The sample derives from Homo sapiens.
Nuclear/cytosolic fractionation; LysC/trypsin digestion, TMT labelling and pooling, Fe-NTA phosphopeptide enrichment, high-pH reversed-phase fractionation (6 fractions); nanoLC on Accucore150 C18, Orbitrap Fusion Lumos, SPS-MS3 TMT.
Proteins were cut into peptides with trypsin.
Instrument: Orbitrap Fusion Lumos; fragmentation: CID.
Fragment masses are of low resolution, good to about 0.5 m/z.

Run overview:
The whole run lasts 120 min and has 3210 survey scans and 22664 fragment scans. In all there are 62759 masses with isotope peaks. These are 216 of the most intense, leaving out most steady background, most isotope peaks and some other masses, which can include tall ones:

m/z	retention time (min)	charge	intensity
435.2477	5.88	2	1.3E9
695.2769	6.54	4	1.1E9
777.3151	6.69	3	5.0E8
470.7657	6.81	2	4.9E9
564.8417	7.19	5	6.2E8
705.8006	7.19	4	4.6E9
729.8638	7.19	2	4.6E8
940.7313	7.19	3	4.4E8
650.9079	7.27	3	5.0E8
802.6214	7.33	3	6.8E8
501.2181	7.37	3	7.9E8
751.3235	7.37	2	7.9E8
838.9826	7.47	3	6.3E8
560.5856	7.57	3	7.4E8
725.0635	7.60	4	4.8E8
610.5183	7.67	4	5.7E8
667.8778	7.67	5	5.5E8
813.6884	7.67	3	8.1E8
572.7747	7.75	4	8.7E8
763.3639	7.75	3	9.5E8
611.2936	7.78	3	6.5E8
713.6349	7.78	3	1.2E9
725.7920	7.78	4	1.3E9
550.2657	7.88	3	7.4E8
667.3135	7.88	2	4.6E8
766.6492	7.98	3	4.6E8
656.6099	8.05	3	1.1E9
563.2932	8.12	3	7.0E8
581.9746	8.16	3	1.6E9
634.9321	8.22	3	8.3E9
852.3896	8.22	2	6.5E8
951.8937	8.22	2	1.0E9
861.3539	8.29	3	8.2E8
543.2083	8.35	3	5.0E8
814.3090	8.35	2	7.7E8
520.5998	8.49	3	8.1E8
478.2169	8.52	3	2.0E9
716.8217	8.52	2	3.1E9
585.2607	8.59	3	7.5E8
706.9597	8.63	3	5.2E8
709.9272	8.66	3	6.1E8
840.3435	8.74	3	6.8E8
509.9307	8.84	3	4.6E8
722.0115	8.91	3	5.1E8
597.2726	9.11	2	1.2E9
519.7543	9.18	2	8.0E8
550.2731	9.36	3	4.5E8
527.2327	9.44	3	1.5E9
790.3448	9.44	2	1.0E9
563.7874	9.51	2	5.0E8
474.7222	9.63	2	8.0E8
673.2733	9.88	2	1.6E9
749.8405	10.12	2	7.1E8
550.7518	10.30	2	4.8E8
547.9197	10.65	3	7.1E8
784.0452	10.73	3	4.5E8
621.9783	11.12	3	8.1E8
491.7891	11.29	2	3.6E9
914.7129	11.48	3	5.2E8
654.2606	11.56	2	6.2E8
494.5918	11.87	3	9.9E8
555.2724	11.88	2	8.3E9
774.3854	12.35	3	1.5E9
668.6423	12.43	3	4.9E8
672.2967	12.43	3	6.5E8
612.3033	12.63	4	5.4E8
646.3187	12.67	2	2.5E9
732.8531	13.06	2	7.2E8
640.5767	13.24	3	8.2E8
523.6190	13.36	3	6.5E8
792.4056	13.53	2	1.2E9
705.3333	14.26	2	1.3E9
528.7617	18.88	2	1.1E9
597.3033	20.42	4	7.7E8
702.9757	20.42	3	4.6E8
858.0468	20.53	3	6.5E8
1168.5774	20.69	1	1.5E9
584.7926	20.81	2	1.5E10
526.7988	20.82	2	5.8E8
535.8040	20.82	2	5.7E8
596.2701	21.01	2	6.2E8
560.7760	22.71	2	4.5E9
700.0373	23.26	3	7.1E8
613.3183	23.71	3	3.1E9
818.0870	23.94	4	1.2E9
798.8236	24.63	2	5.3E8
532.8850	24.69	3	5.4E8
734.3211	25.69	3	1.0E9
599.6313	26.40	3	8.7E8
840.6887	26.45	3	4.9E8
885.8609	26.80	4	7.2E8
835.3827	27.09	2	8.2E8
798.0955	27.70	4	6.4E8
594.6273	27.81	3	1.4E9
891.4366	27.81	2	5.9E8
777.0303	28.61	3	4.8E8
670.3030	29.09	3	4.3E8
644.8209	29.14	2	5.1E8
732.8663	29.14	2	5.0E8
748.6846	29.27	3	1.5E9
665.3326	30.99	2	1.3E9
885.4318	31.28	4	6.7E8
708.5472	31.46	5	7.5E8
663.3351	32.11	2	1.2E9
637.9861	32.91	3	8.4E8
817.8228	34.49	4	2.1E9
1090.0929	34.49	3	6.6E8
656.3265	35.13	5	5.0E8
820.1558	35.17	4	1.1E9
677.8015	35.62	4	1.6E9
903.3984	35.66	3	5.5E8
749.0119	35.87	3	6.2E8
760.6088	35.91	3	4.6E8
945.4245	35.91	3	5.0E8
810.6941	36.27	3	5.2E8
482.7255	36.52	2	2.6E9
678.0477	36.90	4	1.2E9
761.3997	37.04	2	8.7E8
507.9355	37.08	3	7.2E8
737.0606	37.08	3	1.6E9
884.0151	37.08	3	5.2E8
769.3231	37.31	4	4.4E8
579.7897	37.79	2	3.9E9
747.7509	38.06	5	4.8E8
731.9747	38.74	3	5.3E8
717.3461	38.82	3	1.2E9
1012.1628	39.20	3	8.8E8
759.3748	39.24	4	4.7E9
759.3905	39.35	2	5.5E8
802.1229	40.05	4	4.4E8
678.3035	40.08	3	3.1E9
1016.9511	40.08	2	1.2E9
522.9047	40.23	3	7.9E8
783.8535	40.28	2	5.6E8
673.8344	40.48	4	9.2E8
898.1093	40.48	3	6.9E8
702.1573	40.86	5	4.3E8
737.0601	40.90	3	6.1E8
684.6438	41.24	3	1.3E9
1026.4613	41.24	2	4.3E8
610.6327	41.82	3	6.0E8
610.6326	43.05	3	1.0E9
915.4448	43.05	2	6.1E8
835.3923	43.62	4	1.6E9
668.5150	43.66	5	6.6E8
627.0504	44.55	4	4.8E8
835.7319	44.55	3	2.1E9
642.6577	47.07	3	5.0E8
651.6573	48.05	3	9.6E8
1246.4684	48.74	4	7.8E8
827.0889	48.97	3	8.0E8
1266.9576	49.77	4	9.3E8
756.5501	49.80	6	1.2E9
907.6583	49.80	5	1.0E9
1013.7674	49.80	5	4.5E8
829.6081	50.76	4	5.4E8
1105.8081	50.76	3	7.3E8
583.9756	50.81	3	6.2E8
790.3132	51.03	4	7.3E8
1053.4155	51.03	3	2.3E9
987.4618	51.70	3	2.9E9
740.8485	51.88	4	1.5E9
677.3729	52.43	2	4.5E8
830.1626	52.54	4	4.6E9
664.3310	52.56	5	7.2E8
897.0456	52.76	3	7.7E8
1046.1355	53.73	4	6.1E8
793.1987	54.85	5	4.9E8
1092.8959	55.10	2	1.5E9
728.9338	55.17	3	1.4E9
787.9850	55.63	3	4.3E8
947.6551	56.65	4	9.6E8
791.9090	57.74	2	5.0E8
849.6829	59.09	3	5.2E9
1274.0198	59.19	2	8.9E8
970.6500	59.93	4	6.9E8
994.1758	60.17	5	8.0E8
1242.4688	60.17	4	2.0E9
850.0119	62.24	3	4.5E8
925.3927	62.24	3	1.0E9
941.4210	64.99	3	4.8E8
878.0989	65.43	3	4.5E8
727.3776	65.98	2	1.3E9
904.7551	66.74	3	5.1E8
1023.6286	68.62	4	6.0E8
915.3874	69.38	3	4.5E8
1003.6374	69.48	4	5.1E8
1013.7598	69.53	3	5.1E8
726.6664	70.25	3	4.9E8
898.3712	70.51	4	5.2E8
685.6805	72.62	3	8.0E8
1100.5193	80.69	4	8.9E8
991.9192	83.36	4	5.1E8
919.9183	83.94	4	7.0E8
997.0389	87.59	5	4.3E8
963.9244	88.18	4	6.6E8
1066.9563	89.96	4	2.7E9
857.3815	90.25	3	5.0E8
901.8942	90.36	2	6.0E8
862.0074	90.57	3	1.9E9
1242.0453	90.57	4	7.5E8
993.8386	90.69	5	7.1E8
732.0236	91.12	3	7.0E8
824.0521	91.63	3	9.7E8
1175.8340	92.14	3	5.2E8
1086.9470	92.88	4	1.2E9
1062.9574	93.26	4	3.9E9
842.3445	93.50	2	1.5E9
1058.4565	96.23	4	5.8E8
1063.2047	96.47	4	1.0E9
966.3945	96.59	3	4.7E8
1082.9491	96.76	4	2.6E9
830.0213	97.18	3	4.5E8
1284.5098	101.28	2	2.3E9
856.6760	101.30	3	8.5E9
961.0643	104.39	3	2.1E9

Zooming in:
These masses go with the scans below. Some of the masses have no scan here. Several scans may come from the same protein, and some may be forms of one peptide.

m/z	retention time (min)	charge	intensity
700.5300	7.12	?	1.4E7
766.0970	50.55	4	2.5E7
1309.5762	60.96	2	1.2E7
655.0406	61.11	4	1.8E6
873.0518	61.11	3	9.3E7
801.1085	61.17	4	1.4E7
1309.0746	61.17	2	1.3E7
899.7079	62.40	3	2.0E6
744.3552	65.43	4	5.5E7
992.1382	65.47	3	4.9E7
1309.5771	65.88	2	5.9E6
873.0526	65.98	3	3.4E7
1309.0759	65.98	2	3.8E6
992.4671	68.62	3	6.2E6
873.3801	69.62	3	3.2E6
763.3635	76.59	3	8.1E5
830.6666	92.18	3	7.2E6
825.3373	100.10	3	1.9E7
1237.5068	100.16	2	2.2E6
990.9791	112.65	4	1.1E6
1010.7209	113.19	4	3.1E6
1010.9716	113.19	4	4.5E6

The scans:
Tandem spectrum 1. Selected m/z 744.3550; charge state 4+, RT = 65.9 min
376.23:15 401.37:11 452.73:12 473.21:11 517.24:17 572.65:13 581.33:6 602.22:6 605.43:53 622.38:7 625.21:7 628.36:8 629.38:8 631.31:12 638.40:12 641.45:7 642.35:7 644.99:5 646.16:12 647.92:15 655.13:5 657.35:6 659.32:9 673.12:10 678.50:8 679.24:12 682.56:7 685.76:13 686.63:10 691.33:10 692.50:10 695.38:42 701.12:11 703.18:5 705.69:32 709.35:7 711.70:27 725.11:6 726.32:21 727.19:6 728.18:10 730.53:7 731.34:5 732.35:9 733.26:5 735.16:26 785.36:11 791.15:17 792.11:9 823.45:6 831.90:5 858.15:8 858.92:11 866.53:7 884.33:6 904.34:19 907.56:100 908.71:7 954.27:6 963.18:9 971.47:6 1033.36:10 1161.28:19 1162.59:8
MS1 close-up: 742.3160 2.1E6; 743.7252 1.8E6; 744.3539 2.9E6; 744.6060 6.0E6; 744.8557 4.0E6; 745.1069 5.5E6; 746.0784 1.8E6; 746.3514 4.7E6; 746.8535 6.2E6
First choice: [TMT6plex]-EESSELEQPFAQDTSS[Phospho]VGPDRK[TMT6plex] (prob. 45%); [TMT6plex]-EESSELEQPFAQDTS[Phospho]SVGPDRK[TMT6plex] (prob. 35%); [TMT6plex]-EESSELEQPFAQDT[Phospho]SSVGPDRK[TMT6plex] (prob. 15%)
The site of the modification is ambiguous.
Annotation under the best match:
376.23 y1
401.37 y5++
605.43 y14+++
628.36 y9++
685.76 y10++
726.32 y4-H2O
727.19 y4-H2O iso1
785.36 y12++
791.15 b5
792.11 b5 iso1
858.92 y13++
904.34 b6
907.56 y14++
954.27 b15++
971.47 y15++
1033.36 b7
1161.28 b8

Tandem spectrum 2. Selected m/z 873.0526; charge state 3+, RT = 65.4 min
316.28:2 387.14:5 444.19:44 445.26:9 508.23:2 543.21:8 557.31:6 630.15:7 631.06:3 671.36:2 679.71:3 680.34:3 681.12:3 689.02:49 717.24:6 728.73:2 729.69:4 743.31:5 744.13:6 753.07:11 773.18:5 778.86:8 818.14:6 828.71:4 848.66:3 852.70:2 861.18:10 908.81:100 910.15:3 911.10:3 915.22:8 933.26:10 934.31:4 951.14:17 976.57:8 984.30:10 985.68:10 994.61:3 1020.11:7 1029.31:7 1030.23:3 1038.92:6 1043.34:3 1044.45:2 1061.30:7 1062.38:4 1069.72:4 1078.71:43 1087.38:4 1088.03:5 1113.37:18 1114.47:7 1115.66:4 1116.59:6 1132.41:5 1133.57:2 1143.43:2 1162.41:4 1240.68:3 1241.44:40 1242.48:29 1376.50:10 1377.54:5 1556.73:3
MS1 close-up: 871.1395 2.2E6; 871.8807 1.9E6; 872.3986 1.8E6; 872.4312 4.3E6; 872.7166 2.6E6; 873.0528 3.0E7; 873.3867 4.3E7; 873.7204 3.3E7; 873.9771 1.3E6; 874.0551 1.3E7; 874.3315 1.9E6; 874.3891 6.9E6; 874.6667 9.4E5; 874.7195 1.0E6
First choice: [TMT6plex]-EESS[Phospho]ELEQPFAQDTSSVGPDR (prob. 55%); [TMT6plex]-EES[Phospho]SELEQPFAQDTSSVGPDR (prob. 45%)
The site of the modification is ambiguous.
Annotation under the best match:
387.14 y3
444.19 y4
445.26 y4 iso1
543.21 y5
630.15 y6
631.06 y6 iso1
679.71 y13-H2O++
689.02 y13++
717.24 y7
729.69 b11-H3PO4++
743.31 b10++
753.07 y14++
773.18 b5-H3PO4
778.86 b11++
915.22 y9-H2O
933.26 y9
934.31 y9 iso1
951.14 b14++
984.30 b6
985.68 b15-H2O++ or b15-NH3++
1043.34 y10-H2O
1044.45 y10-H2O iso1
1061.30 y10
1062.38 y10 iso1
1078.71 b17-H2O++
1087.38 b17++
1113.37 b7
1114.47 b7 iso1
1132.41 y11
1133.57 y11 iso1
1143.43 b8-H3PO4
1241.44 b8
1242.48 b8 iso1
1376.50 y13
1377.54 y13 iso1

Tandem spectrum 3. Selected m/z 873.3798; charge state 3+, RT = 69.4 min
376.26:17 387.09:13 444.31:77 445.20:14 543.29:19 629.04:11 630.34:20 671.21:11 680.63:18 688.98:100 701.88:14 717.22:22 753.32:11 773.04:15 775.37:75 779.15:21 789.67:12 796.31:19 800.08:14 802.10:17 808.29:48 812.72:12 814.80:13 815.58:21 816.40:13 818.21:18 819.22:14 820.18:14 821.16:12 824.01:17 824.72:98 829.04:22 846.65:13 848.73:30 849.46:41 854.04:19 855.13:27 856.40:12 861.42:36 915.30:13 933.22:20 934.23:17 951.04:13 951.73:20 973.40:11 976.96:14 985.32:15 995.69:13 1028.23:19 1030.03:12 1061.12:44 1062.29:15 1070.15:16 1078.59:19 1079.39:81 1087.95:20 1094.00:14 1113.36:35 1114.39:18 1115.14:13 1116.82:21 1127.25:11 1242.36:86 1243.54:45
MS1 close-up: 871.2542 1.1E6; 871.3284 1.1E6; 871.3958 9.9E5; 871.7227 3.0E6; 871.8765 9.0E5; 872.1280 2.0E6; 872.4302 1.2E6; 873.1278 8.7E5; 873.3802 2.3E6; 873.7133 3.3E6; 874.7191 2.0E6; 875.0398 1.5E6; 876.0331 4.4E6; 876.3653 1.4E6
First choice: [TMT6plex]-EESS[Phospho]ELEQ[Deamidated]PFAQDTSSVGPDR (prob. 85%); [TMT6plex]-EESS[Phospho]ELEQPFAQ[Deamidated]DTSSVGPDR (prob. 5%)
Annotation under the best match:
387.09 y3
444.31 y4
445.20 y4 iso1
543.29 y5
630.34 y6
688.98 y13++
717.22 y7
753.32 y14++
779.15 b11++
818.21 y8
915.30 y9-H2O
933.22 y9
973.40 y18-H3PO4++
1087.95 b17++
1113.36 b7
1114.39 b7 iso1
1242.36 b8
1243.54 b8 iso1

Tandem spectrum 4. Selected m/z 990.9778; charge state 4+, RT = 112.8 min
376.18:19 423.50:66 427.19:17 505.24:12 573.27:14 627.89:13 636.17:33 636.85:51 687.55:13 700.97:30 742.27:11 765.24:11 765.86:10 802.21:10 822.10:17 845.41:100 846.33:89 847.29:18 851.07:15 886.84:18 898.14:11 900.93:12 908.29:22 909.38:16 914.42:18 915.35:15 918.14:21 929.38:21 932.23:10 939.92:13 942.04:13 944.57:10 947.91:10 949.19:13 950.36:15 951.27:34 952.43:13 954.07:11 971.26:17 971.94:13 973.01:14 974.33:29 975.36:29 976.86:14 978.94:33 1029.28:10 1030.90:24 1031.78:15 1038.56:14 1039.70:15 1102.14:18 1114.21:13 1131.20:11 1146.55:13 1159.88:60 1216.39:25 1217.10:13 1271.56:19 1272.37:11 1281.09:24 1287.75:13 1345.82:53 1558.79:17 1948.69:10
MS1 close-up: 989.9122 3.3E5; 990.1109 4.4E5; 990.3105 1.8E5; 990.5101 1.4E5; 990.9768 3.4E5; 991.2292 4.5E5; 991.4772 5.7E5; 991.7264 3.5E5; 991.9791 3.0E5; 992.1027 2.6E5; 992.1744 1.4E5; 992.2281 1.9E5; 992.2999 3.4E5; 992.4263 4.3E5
First choice: [TMT6plex]-ETINNLDTS[Phospho]SSDFTILQEIEEPSLEPENEK[TMT6plex] at M+1 (prob. 20%); [TMT6plex]-ETINN[Deamidated]LDT[Phospho]SSSDFTILQEIEEPSLEPENEK[TMT6plex] (prob. 20%); [TMT6plex]-ETINNLDTSS[Phospho]SDFTILQEIEEPSLEPENEK[TMT6plex] at M+1 (prob. 15%); [TMT6plex]-ETINNLDTSSS[Phospho]DFTILQEIEEPSLEPENEK[TMT6plex] at M+1 (prob. 15%)
Annotation under the best match:
376.18 y1
423.50 y5++
505.24 y2
573.27 b3
636.17 y9++
700.97 y10++
765.24 y11++
822.10 y12++
845.41 y5
914.42 b6
950.36 y14++
974.33 y6 or b15++
1030.90 b16++
1114.21 y17++
1159.88 b18++
1216.39 b19++
1271.56 y9
1272.37 y9 iso1
1281.09 b20++

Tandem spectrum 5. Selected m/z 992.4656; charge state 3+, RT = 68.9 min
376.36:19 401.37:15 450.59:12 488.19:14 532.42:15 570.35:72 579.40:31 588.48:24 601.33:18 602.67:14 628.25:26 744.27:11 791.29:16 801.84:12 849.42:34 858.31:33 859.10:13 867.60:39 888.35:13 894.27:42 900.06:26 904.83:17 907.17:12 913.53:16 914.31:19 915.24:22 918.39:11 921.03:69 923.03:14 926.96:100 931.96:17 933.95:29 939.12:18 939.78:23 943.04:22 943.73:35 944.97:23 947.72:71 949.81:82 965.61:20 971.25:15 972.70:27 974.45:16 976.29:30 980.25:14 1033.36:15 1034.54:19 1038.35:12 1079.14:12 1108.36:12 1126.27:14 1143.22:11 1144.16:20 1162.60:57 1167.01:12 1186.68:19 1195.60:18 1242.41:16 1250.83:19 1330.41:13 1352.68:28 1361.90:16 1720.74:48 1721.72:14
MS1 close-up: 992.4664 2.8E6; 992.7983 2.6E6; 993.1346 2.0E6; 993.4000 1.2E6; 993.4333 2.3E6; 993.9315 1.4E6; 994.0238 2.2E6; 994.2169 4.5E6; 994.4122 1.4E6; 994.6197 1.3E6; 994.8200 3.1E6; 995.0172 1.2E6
First choice: [TMT6plex]-EESSELEQPFAQDTSS[Phospho]VGPDRK[TMT6plex] at M+1 (prob. 25%); [TMT6plex]-EESSELEQPFAQDTS[Phospho]SVGPDRK[TMT6plex] at M+1 (prob. 20%); [TMT6plex]-EESSELEQPFAQDT[Phospho]SSVGPDRK[TMT6plex] at M+1 (prob. 10%)
The site of the modification is ambiguous.
Annotation under the best match:
376.36 y1
401.37 y5++
488.19 b2
532.42 y2
579.40 y9-H3PO4++
628.25 y9++
744.27 y4
791.29 b5
1033.36 b7
1038.35 b16++ or b17-H3PO4++
1108.36 y18-H3PO4++
1352.68 y10-H2O

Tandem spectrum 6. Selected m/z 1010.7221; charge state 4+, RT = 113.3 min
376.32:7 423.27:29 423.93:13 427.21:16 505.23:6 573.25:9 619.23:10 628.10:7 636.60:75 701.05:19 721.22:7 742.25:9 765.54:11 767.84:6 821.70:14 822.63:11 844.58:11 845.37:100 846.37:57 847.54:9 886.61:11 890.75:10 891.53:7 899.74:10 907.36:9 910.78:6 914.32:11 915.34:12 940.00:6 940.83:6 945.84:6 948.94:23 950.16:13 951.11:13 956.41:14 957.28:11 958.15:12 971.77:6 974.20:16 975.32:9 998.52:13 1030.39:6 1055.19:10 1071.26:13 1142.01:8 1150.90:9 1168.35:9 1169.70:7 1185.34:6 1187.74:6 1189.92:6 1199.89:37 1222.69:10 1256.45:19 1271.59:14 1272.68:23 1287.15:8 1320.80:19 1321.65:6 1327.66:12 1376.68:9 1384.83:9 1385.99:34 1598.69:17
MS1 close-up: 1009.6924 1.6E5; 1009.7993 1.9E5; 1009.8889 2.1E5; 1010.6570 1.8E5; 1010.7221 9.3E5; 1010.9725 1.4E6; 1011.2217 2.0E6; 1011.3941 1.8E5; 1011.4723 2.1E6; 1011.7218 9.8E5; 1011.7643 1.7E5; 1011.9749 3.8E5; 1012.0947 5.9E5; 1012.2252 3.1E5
First choice: [TMT6plex]-ETINNLDTS[Phospho]S[Phospho]SDFTILQEIEEPSLEPENEK[TMT6plex] (prob. 20%); [TMT6plex]-ETINNLDTS[Phospho]SS[Phospho]DFTILQEIEEPSLEPENEK[TMT6plex] (prob. 15%); [TMT6plex]-ETINNLDT[Phospho]SS[Phospho]SDFTILQEIEEPSLEPENEK[TMT6plex] (prob. 15%); [TMT6plex]-ETINNLDT[Phospho]S[Phospho]SSDFTILQEIEEPSLEPENEK[TMT6plex] (prob. 15%)
The site of the modification is ambiguous.
Annotation under the best match:
376.32 y1
423.27 y5++
505.23 y2
573.25 b3
619.23 y3
636.60 y9++
701.05 y10++
765.54 y11++
845.37 y5
846.37 y5 iso1
886.61 y13++
914.32 b6
956.41 y6-H2O
957.28 y6-H2O iso1
974.20 y6
975.32 y6 iso1
1071.26 b16++
1150.90 b18-H3PO4++
1187.74 y18++
1199.89 b18++
1256.45 b19++
1271.59 y9
1320.80 b20++
1384.83 b22-H3PO4++ or b21++
1598.69 b25++

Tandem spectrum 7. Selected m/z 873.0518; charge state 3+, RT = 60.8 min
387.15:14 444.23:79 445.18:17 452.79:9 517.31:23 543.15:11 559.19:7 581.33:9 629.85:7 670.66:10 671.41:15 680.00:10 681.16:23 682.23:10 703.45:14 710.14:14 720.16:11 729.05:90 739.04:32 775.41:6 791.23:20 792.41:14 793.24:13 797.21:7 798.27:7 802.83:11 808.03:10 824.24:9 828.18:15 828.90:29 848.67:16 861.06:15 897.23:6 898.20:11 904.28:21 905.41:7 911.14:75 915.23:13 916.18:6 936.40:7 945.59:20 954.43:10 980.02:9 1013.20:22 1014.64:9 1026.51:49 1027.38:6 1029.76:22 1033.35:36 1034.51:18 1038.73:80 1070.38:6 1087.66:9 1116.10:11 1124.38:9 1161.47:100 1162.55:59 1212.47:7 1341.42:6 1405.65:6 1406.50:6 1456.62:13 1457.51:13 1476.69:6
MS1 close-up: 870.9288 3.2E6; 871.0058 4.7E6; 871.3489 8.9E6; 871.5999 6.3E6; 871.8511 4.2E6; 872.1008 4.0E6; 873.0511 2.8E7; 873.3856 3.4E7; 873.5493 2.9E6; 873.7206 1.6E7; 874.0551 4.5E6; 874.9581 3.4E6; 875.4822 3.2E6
Against scan 3, this peptide measures about 0.98 Da lighter. The peaks in common include scan 3's b17++, y3, y4 and y5.
First choice: [TMT6plex]-EESSELEQPFAQDTSS[Phospho]VGPDR (prob. 90%); [TMT6plex]-EESSELEQPFAQDTS[Phospho]SVGPDR (prob. 5%)
The site of the modification is ambiguous.
Annotation under the best match:
387.15 y3
444.23 y4
445.18 y4 iso1
452.79 b6++
517.31 b7++
543.15 y5
581.33 b8++
629.85 b9++
671.41 y12-H2O++
680.00 y13-H3PO4++ or y12++
703.45 b10++
710.14 y6
729.05 y13++
739.04 b11++
791.23 b5
797.21 y7
802.83 b12++
898.20 y8
904.28 b6
905.41 b6 iso1
911.14 b14++
915.23 y9-H3PO4
916.18 y9-H3PO4 iso1
945.59 b15-H2O++
954.43 b15++
1013.20 y9
1033.35 b7
1034.51 b7 iso1
1038.73 b17-H3PO4++
1087.66 b17++
1116.10 b18++
1161.47 b8
1162.55 b8 iso1
1212.47 y11
1341.42 y12-H2O
1405.65 b10
1406.50 b10 iso1
1456.62 y13
1457.51 y13 iso1
1476.69 b11

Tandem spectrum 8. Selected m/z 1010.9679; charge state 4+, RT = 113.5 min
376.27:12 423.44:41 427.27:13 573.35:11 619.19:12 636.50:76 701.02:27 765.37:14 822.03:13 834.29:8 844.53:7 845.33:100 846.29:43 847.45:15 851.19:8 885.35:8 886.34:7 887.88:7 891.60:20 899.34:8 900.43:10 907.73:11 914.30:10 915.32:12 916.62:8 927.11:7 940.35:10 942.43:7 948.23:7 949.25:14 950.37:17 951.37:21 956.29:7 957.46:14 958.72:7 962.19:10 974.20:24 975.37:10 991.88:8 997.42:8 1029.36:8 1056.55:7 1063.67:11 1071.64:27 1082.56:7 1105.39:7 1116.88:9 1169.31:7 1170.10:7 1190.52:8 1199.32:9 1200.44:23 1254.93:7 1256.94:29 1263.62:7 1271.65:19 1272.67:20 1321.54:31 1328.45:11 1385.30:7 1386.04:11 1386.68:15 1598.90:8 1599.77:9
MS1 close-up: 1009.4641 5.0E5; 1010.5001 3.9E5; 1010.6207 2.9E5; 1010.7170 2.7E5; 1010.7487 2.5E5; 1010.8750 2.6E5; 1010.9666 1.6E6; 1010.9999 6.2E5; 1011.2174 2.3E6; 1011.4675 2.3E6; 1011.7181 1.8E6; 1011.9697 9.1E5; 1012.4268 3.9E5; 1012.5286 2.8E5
First choice: [TMT6plex]-ETINNLDTS[Phospho]SS[Phospho]DFTILQEIEEPSLEPENEK[TMT6plex] at M+1 (prob. 20%); [TMT6plex]-ETINNLDTS[Phospho]S[Phospho]SDFTILQEIEEPSLEPENEK[TMT6plex] at M+1 (prob. 15%); [TMT6plex]-ETINNLDTSS[Phospho]S[Phospho]DFTILQEIEEPSLEPENEK[TMT6plex] at M+1 (prob. 15%); [TMT6plex]-ETINNLDT[Phospho]SSS[Phospho]DFTILQEIEEPSLEPENEK[TMT6plex] at M+1 (prob. 10%)
The site of the modification is ambiguous.
Annotation under the best match:
376.27 y1
423.44 y5++
573.35 b3
619.19 y3
636.50 y9++
701.02 y10++
765.37 y11++
822.03 y12++
845.33 y5
846.29 y5 iso1
914.30 b6
950.37 y14++
956.29 y6-H2O
957.46 y6-NH3
974.20 y6
975.37 y6 iso1
1029.36 b7
1063.67 y16++
1190.52 b18-H2O++
1199.32 b18++ or b9-H3PO4
1271.65 y9 or b20-H3PO4++
1328.45 y20++
1385.30 b21++

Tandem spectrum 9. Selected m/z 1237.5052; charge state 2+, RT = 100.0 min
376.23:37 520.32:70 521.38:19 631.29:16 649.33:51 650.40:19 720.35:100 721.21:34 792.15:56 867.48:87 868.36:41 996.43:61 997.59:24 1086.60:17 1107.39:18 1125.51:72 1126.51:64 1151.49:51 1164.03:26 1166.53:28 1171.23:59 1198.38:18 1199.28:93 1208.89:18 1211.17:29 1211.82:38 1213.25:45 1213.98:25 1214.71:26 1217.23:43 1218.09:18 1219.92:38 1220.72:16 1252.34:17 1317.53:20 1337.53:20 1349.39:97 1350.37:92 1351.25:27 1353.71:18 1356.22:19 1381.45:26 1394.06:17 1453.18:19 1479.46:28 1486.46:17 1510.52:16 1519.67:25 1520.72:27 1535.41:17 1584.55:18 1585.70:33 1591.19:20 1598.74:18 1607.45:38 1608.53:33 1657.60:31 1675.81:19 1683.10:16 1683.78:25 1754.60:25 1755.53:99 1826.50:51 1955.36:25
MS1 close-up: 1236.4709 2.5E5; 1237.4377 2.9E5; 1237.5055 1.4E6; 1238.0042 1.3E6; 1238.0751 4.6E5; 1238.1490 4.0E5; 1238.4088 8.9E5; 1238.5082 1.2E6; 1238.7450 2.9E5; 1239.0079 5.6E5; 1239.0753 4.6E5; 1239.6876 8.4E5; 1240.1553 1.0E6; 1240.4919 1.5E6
First choice: [Acetyl]-MEDMNEYS[Phospho]NIEEFAEGSK[TMT6plex] (prob. 95%)
Annotation:
376.23 y1
520.32 y3
521.38 y3 iso1
631.29 y4-H2O
649.33 y4
650.40 y4 iso1
720.35 y5
721.21 y5 iso1
792.15 b6
867.48 y6
868.36 y6 iso1
996.43 y7
997.59 y7 iso1
1086.60 y16++
1125.51 y8
1126.51 y8 iso1
1349.39 b10
1350.37 b10 iso1
1519.67 y11
1520.72 y11 iso1
1607.45 b12
1608.53 b12 iso1
1754.60 b13

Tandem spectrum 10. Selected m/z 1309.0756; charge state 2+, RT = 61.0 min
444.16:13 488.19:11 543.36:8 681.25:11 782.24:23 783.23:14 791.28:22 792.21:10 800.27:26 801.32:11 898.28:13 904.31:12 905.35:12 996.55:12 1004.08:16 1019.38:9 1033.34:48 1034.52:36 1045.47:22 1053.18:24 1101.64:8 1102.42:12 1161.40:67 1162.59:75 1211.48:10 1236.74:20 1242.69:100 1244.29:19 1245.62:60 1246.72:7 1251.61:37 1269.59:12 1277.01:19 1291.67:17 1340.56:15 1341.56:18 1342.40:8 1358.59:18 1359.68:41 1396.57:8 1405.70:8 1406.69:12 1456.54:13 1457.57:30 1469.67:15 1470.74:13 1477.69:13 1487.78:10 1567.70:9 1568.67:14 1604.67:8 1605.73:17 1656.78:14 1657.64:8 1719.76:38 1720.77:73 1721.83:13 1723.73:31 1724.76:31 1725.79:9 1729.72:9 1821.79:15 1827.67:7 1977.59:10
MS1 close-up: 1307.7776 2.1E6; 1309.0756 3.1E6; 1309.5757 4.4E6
First choice: [TMT6plex]-EESSELEQPFAQDTSS[Phospho]VGPDR (prob. 45%); [TMT6plex]-EESSELEQPFAQDTS[Phospho]SVGPDR (prob. 35%); [TMT6plex]-EESSELEQPFAQDT[Phospho]SSVGPDR (prob. 15%)
The site of the modification is ambiguous.
Annotation under the best match:
444.16 y4
488.19 b2
543.36 y5
791.28 b5
792.21 b5 iso1
800.27 y8-H3PO4
801.32 y8-H3PO4 iso1
898.28 y8
904.31 b6
1033.34 b7
1034.52 b7 iso1
1161.40 b8
1341.56 y12-H2O
1342.40 y12-H2O iso1
1358.59 y13-H3PO4
1359.68 y12
1405.70 b10
1456.54 y13
1604.67 b12
1719.76 b13

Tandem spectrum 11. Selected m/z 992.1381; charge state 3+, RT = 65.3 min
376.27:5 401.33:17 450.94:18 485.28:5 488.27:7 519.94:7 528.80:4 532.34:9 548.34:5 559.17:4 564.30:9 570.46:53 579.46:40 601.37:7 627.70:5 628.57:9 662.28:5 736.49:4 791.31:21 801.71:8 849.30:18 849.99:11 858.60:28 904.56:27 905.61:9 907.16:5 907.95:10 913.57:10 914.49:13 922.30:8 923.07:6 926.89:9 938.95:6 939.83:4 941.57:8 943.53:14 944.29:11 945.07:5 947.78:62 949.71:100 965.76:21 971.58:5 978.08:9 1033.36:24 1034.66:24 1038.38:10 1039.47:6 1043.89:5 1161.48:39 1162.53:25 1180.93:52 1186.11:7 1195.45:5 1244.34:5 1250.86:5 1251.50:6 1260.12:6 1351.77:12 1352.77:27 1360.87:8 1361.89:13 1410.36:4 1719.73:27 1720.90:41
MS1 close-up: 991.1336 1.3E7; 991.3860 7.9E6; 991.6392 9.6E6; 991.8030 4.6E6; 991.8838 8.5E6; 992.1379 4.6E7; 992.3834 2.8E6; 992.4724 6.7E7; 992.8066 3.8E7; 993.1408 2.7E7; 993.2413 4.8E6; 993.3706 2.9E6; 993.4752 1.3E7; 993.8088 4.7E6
Against scan 7, this peptide measures about 357.26 Da heavier. Recurring here: that scan's b5, b7 and b8.
First choice: [TMT6plex]-EESSELEQPFAQDTSS[Phospho]VGPDRK[TMT6plex] (prob. 60%); [TMT6plex]-EESSELEQPFAQDTS[Phospho]SVGPDRK[TMT6plex] (prob. 35%)
The site of the modification is ambiguous.
Annotation under the best match:
376.27 y1
401.33 y5++
450.94 y6++
485.28 y7-H3PO4++
488.27 b2
528.80 y8-H3PO4++
532.34 y2
579.46 y9-H3PO4++
628.57 y9++
662.28 b4
736.49 y12-H3PO4++
791.31 b5
849.99 y13-H2O++
858.60 y14-H3PO4++ or y13++
922.30 y15-H3PO4++
971.58 y15++
1033.36 b7
1038.38 b16++ or b17-H3PO4++
1161.48 b8
1162.53 b8 iso1
1251.50 b21-H3PO4++
1719.73 b13

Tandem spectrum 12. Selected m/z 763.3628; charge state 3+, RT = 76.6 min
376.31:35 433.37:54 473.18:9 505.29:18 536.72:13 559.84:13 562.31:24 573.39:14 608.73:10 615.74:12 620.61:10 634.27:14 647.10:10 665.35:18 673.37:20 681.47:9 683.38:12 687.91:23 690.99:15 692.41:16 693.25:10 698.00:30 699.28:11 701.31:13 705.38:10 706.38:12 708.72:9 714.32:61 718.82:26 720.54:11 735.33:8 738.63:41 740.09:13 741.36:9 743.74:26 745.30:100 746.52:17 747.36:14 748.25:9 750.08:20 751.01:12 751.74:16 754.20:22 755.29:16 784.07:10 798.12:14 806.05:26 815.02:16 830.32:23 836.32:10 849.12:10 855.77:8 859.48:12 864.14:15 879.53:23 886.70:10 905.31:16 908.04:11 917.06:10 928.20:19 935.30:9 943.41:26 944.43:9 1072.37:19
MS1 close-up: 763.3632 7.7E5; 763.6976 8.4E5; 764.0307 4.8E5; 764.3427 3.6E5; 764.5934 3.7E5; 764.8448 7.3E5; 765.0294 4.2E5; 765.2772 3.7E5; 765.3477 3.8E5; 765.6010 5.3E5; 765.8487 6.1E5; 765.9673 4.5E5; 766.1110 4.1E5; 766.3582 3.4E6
First choice: [TMT6plex]-MVIQEIENS[Phospho]EDEEGK[TMT6plex] (prob. 99%)
Annotation:
376.31 y1
433.37 y2
536.72 b7++
562.31 y3
573.39 b3
608.73 y8++
701.31 b4
745.30 y11-H3PO4++
815.02 b12-H3PO4++
830.32 b5
879.53 b13-H3PO4++
908.04 b14-H3PO4++
928.20 b13++
935.30 y6
943.41 b6
944.43 b6 iso1
1072.37 b7

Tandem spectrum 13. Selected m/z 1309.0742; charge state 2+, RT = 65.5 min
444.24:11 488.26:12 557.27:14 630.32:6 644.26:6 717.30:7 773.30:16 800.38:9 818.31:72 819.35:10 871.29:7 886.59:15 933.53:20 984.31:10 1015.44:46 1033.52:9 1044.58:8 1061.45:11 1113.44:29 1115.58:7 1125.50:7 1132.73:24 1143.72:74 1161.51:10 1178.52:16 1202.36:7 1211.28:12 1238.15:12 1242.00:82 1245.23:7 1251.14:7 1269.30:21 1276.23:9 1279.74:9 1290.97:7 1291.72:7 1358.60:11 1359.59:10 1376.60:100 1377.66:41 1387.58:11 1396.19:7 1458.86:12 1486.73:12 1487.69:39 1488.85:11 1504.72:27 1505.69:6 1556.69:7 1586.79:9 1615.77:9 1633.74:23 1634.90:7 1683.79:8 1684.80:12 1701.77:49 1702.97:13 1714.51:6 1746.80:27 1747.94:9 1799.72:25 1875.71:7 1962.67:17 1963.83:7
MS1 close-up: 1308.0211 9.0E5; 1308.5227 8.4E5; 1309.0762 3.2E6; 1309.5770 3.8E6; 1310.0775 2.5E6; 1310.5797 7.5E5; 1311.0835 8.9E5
Compared with scan 3, this peptide measures about 0.98 Da lighter. Shared peaks include that scan's b7, y4, y6, y7, y8 and y9.
First choice: [TMT6plex]-EES[Phospho]SELEQPFAQDTSSVGPDR (prob. 60%); [TMT6plex]-EESS[Phospho]ELEQPFAQDTSSVGPDR (prob. 40%)
The site of the modification is ambiguous.
Annotation under the best match:
444.24 y4
488.26 b2
557.27 b3-H3PO4
630.32 y6
644.26 b4-H3PO4
717.30 y7
773.30 b5-H3PO4
800.38 y8-H2O
818.31 y8
819.35 y8 iso1
871.29 b5
933.53 y9
984.31 b6
1015.44 b7-H3PO4
1044.58 y10-NH3
1061.45 y10
1113.44 b7
1115.58 y11-NH3
1143.72 b8-H3PO4
1279.74 y12
1358.60 y13-H2O
1376.60 y13
1377.66 y13 iso1
1387.58 b10-H3PO4
1486.73 y14-H2O
1487.69 y14-NH3
1488.85 y14-NH3 iso1
1504.72 y14
1505.69 y14 iso1
1556.69 b11
1586.79 b12-H3PO4
1615.77 y15-H2O
1633.74 y15
1634.90 y15 iso1
1684.80 b12
1701.77 b13-H3PO4
1746.80 y16
1747.94 y16 iso1
1799.72 b13

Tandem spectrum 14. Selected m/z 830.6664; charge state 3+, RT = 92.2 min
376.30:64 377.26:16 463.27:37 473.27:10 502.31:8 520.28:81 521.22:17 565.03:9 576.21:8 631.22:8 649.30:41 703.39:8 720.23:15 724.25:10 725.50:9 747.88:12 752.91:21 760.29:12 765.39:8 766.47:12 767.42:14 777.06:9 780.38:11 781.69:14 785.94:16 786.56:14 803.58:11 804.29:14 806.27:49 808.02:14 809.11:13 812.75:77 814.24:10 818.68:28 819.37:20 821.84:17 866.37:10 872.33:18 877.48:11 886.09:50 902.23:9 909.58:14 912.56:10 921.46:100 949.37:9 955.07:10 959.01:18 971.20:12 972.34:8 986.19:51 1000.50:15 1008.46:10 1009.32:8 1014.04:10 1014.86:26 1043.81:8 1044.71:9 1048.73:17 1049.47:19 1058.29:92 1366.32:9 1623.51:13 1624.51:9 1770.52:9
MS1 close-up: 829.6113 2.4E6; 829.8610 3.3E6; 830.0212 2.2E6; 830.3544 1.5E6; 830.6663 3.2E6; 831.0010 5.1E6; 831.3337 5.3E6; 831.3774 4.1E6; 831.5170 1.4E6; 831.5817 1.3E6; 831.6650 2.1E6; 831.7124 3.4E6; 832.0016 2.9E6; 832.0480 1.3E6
Compared with scan 9, this peptide measures about 15.98 Da heavier. Recurring here: scan 9's y1, y3, y4 and y5. Moved by the same mass: that scan's b12 to 1623.51, b13 to 1770.52.
First choice: [Acetyl]-M[Oxidation]EDMNEYS[Phospho]NIEEFAEGSK[TMT6plex] (prob. 60%); [Acetyl]-MEDM[Oxidation]NEYS[Phospho]NIEEFAEGSK[TMT6plex] (prob. 35%)
The site of the modification is ambiguous.
Annotation under the best match:
376.30 y1
377.26 y1 iso1
463.27 y2
502.31 y3-H2O
520.28 y3
521.22 y3 iso1
565.03 b4
649.30 y4
703.39 y5-NH3
720.23 y5
747.88 b11++
760.29 y11++
812.75 b12++
872.33 b14-H3PO4++
886.09 b13++
921.46 b14++
971.20 b7
972.34 b7 iso1
986.19 b15++
1058.29 b17++
1623.51 b12
1624.51 b12 iso1
1770.52 b13

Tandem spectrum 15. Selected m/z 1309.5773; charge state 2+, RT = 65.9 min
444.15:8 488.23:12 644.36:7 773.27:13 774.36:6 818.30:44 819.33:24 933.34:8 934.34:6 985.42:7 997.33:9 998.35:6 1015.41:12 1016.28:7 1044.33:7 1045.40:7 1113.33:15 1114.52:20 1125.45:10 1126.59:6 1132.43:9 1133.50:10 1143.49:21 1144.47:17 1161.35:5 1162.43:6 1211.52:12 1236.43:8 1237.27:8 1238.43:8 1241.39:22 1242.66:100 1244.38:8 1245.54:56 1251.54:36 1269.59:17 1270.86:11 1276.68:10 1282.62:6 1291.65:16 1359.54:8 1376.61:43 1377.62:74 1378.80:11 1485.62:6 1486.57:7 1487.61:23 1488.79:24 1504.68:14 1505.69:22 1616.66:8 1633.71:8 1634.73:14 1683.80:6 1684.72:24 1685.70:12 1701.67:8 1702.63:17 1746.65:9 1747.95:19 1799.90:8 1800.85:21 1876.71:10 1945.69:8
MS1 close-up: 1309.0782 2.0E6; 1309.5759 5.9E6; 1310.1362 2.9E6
First choice: [TMT6plex]-EESS[Phospho]ELEQPFAQDTSSVGPDR at M+1 (prob. 55%); [TMT6plex]-EES[Phospho]SELEQPFAQDTSSVGPDR at M+1 (prob. 40%)
The site of the modification is ambiguous.
Annotation under the best match:
444.15 y4
488.23 b2
644.36 b4-H3PO4
773.27 b5-H3PO4
774.36 b5-H3PO4 iso1
818.30 y8
819.33 y8 iso1
933.34 y9
934.34 y9 iso1
1015.41 b7-H3PO4
1016.28 b7-H3PO4 iso1
1044.33 y10-NH3
1113.33 b7
1114.52 y11-H2O
1132.43 y11
1143.49 b8-H3PO4
1144.47 b8-H3PO4 iso1
1241.39 b8
1359.54 y13-NH3
1376.61 y13
1485.62 b10
1486.57 y14-H2O
1487.61 y14-NH3
1488.79 y14-NH3 iso1
1504.68 y14
1616.66 y15-NH3
1633.71 y15
1684.72 b12
1685.70 b12 iso1
1701.67 b13-H3PO4
1746.65 y16

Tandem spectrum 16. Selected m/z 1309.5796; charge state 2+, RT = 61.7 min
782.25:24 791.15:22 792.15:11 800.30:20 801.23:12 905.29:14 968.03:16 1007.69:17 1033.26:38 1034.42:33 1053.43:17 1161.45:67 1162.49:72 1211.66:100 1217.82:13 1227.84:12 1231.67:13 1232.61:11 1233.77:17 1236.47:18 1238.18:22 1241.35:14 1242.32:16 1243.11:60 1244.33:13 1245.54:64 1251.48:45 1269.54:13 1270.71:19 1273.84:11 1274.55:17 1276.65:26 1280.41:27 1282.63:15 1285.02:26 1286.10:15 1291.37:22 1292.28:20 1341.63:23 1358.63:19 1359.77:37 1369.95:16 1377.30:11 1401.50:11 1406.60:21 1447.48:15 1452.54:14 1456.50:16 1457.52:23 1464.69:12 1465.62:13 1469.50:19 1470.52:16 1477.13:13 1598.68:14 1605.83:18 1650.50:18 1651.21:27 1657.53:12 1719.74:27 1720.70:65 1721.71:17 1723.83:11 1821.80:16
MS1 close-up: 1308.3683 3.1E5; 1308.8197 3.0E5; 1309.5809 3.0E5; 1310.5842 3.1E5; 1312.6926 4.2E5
First choice: [TMT6plex]-EESSELEQPFAQDTS[Phospho]SVGPDR at M+1 (prob. 30%); [TMT6plex]-EESSELEQPFAQDTSS[Phospho]VGPDR at M+1 (prob. 25%); [TMT6plex]-EESSELEQPFAQDT[Phospho]SSVGPDR at M+1 (prob. 10%)
The site of the modification is ambiguous.
Annotation under the best match:
791.15 b5
792.15 b5 iso1
800.30 y8-H3PO4
801.23 y8-H3PO4 iso1
1033.26 b7
1161.45 b8
1241.35 b9-NH3
1358.63 y13-H3PO4
1359.77 y12
1456.50 y13
1719.74 b13

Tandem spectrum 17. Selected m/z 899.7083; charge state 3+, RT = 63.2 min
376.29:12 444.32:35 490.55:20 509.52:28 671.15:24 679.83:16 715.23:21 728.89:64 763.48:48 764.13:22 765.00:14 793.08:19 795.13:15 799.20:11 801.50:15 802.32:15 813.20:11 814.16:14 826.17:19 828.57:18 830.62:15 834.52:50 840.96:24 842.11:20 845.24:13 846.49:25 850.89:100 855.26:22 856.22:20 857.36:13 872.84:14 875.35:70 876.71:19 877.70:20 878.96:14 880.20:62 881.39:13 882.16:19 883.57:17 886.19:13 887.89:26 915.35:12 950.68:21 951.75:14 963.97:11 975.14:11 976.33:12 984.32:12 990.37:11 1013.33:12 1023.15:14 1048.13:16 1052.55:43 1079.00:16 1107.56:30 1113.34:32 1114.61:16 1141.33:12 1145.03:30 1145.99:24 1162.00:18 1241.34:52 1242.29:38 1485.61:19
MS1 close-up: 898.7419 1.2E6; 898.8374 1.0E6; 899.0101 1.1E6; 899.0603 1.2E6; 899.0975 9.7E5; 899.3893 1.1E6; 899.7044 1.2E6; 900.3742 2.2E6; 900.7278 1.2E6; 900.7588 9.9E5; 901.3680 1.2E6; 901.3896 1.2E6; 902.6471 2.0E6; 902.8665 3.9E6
First choice: [TMT6plex]-EESS[Phospho]ELEQPFAQDTS[Phospho]SVGPDR (prob. 25%); [TMT6plex]-EES[Phospho]SELEQPFAQDTS[Phospho]SVGPDR (prob. 25%); [TMT6plex]-EESS[Phospho]ELEQPFAQDTSS[Phospho]VGPDR (prob. 20%); [TMT6plex]-EES[Phospho]SELEQPFAQDTSS[Phospho]VGPDR (prob. 15%)
The site of the modification is ambiguous.
Annotation under the best match:
444.32 y4
728.89 y13++
793.08 y14++
915.35 y9-H3PO4
950.68 b14++
984.32 b6
1013.33 y9
1113.34 b7
1141.33 y10
1241.34 b8
1242.29 b8 iso1
1485.61 b10

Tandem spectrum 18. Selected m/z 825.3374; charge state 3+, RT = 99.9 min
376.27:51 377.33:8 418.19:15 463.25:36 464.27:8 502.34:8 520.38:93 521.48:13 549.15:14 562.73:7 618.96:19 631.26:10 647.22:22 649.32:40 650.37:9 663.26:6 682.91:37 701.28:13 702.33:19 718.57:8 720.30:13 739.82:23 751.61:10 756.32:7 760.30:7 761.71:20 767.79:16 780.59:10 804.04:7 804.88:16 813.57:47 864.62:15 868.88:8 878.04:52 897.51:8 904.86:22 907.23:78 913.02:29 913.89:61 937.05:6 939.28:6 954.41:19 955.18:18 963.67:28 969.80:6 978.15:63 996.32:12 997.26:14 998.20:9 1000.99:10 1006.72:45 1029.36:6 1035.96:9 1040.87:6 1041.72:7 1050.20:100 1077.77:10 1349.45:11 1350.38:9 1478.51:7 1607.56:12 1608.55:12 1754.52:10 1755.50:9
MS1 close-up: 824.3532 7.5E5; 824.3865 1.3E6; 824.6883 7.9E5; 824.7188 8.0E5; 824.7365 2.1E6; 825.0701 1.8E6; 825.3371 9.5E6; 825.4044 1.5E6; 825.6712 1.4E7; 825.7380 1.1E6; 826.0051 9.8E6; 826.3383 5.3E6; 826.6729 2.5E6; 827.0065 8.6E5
The same neutral mass as scan 9, in a different charge state and at about the same time. Recurring here: scan 9's b10, b12, b13, y1, y3, y4, y5 and y7.
First choice: [Acetyl]-MEDMNEYS[Phospho]NIEEFAEGSK[TMT6plex] (prob. 95%)
Annotation:
376.27 y1
377.33 y1 iso1
418.19 b3
463.25 y2
464.27 y2 iso1
502.34 y3-H2O
520.38 y3
521.48 y3 iso1
549.15 b4
618.96 b9++
631.26 y4-H2O
649.32 y4
650.37 y4 iso1
663.26 b5
702.33 y5-H2O
720.30 y5
739.82 b11++
760.30 y11++
804.04 b12++
864.62 b14-H3PO4++
868.88 b13-H2O++
878.04 b13++
897.51 y13-H2O++
954.41 y14-H2O++
963.67 y14++
978.15 b15++
996.32 y7
997.26 b16-H2O++
1000.99 b17-H3PO4++
1006.72 b16++
1029.36 y15++
1040.87 b17-H2O++
1050.20 b17++
1349.45 b10
1350.38 b10 iso1
1478.51 b11
1607.56 b12
1608.55 b12 iso1
1754.52 b13
1755.50 b13 iso1

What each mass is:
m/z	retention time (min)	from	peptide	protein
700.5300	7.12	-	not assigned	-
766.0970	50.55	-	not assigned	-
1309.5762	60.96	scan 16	[TMT6plex]-EESSELEQPFAQDTS[Phospho]SVGPDR at M+1 (only a guess)	SAFB (or a close relative), if the peptide is right
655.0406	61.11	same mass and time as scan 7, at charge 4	[TMT6plex]-EESSELEQPFAQDTSS[Phospho]VGPDR (site uncertain)	SAFB (or a close relative)
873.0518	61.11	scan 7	[TMT6plex]-EESSELEQPFAQDTSS[Phospho]VGPDR (site uncertain)	SAFB (or a close relative)
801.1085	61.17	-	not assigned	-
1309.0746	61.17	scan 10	[TMT6plex]-EESSELEQPFAQDTSS[Phospho]VGPDR (site uncertain)	SAFB (or a close relative)
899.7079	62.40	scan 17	[TMT6plex]-EESS[Phospho]ELEQPFAQDTS[Phospho]SVGPDR (site uncertain)	SAFB (or a close relative)
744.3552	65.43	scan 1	[TMT6plex]-EESSELEQPFAQDTSS[Phospho]VGPDRK[TMT6plex] (site uncertain)	SAFB (or a close relative)
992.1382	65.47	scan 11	[TMT6plex]-EESSELEQPFAQDTSS[Phospho]VGPDRK[TMT6plex] (site uncertain)	SAFB (or a close relative)
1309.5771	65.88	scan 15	[TMT6plex]-EESS[Phospho]ELEQPFAQDTSSVGPDR at M+1 (site uncertain)	SAFB (or a close relative)
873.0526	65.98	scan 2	[TMT6plex]-EESS[Phospho]ELEQPFAQDTSSVGPDR (site uncertain)	SAFB (or a close relative)
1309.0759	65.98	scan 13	[TMT6plex]-EES[Phospho]SELEQPFAQDTSSVGPDR (site uncertain)	SAFB (or a close relative)
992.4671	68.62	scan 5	[TMT6plex]-EESSELEQPFAQDTSS[Phospho]VGPDRK[TMT6plex] at M+1 (only a guess)	SAFB (or a close relative), if the peptide is right
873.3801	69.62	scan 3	[TMT6plex]-EESS[Phospho]ELEQ[Deamidated]PFAQDTSSVGPDR	SAFB (or a close relative)
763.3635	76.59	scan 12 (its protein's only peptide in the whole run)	[TMT6plex]-MVIQEIENS[Phospho]EDEEGK[TMT6plex]	SPAG1 (rests on one peptide)
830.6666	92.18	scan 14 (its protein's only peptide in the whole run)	[Acetyl]-M[Oxidation]EDMNEYS[Phospho]NIEEFAEGSK[TMT6plex] (site uncertain)	HNRNPDL (rests on one peptide)
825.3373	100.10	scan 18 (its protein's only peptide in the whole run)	[Acetyl]-MEDMNEYS[Phospho]NIEEFAEGSK[TMT6plex]	HNRNPDL (rests on one peptide)
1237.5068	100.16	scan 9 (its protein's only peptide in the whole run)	[Acetyl]-MEDMNEYS[Phospho]NIEEFAEGSK[TMT6plex]	HNRNPDL (rests on one peptide)
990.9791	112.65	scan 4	[TMT6plex]-ETINNLDTS[Phospho]SSDFTILQEIEEPSLEPENEK[TMT6plex] at M+1 (only a guess)	SAFB, if the peptide is right
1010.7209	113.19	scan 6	[TMT6plex]-ETINNLDTS[Phospho]S[Phospho]SDFTILQEIEEPSLEPENEK[TMT6plex] (only a guess)	SAFB, if the peptide is right
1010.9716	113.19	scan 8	[TMT6plex]-ETINNLDTS[Phospho]SS[Phospho]DFTILQEIEEPSLEPENEK[TMT6plex] at M+1 (only a guess)	SAFB, if the peptide is right

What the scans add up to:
- Scans 1, 2, 3, 7, 10, 11, 13, 15 and 17: 2 peptides of Scaffold attachment factor B1 (SAFB, Q15424). These scans cover residues 232-253 of its 915 residues. Each could also come from a close relative. Scans 4, 5, 6, 8 and 16 may belong here too.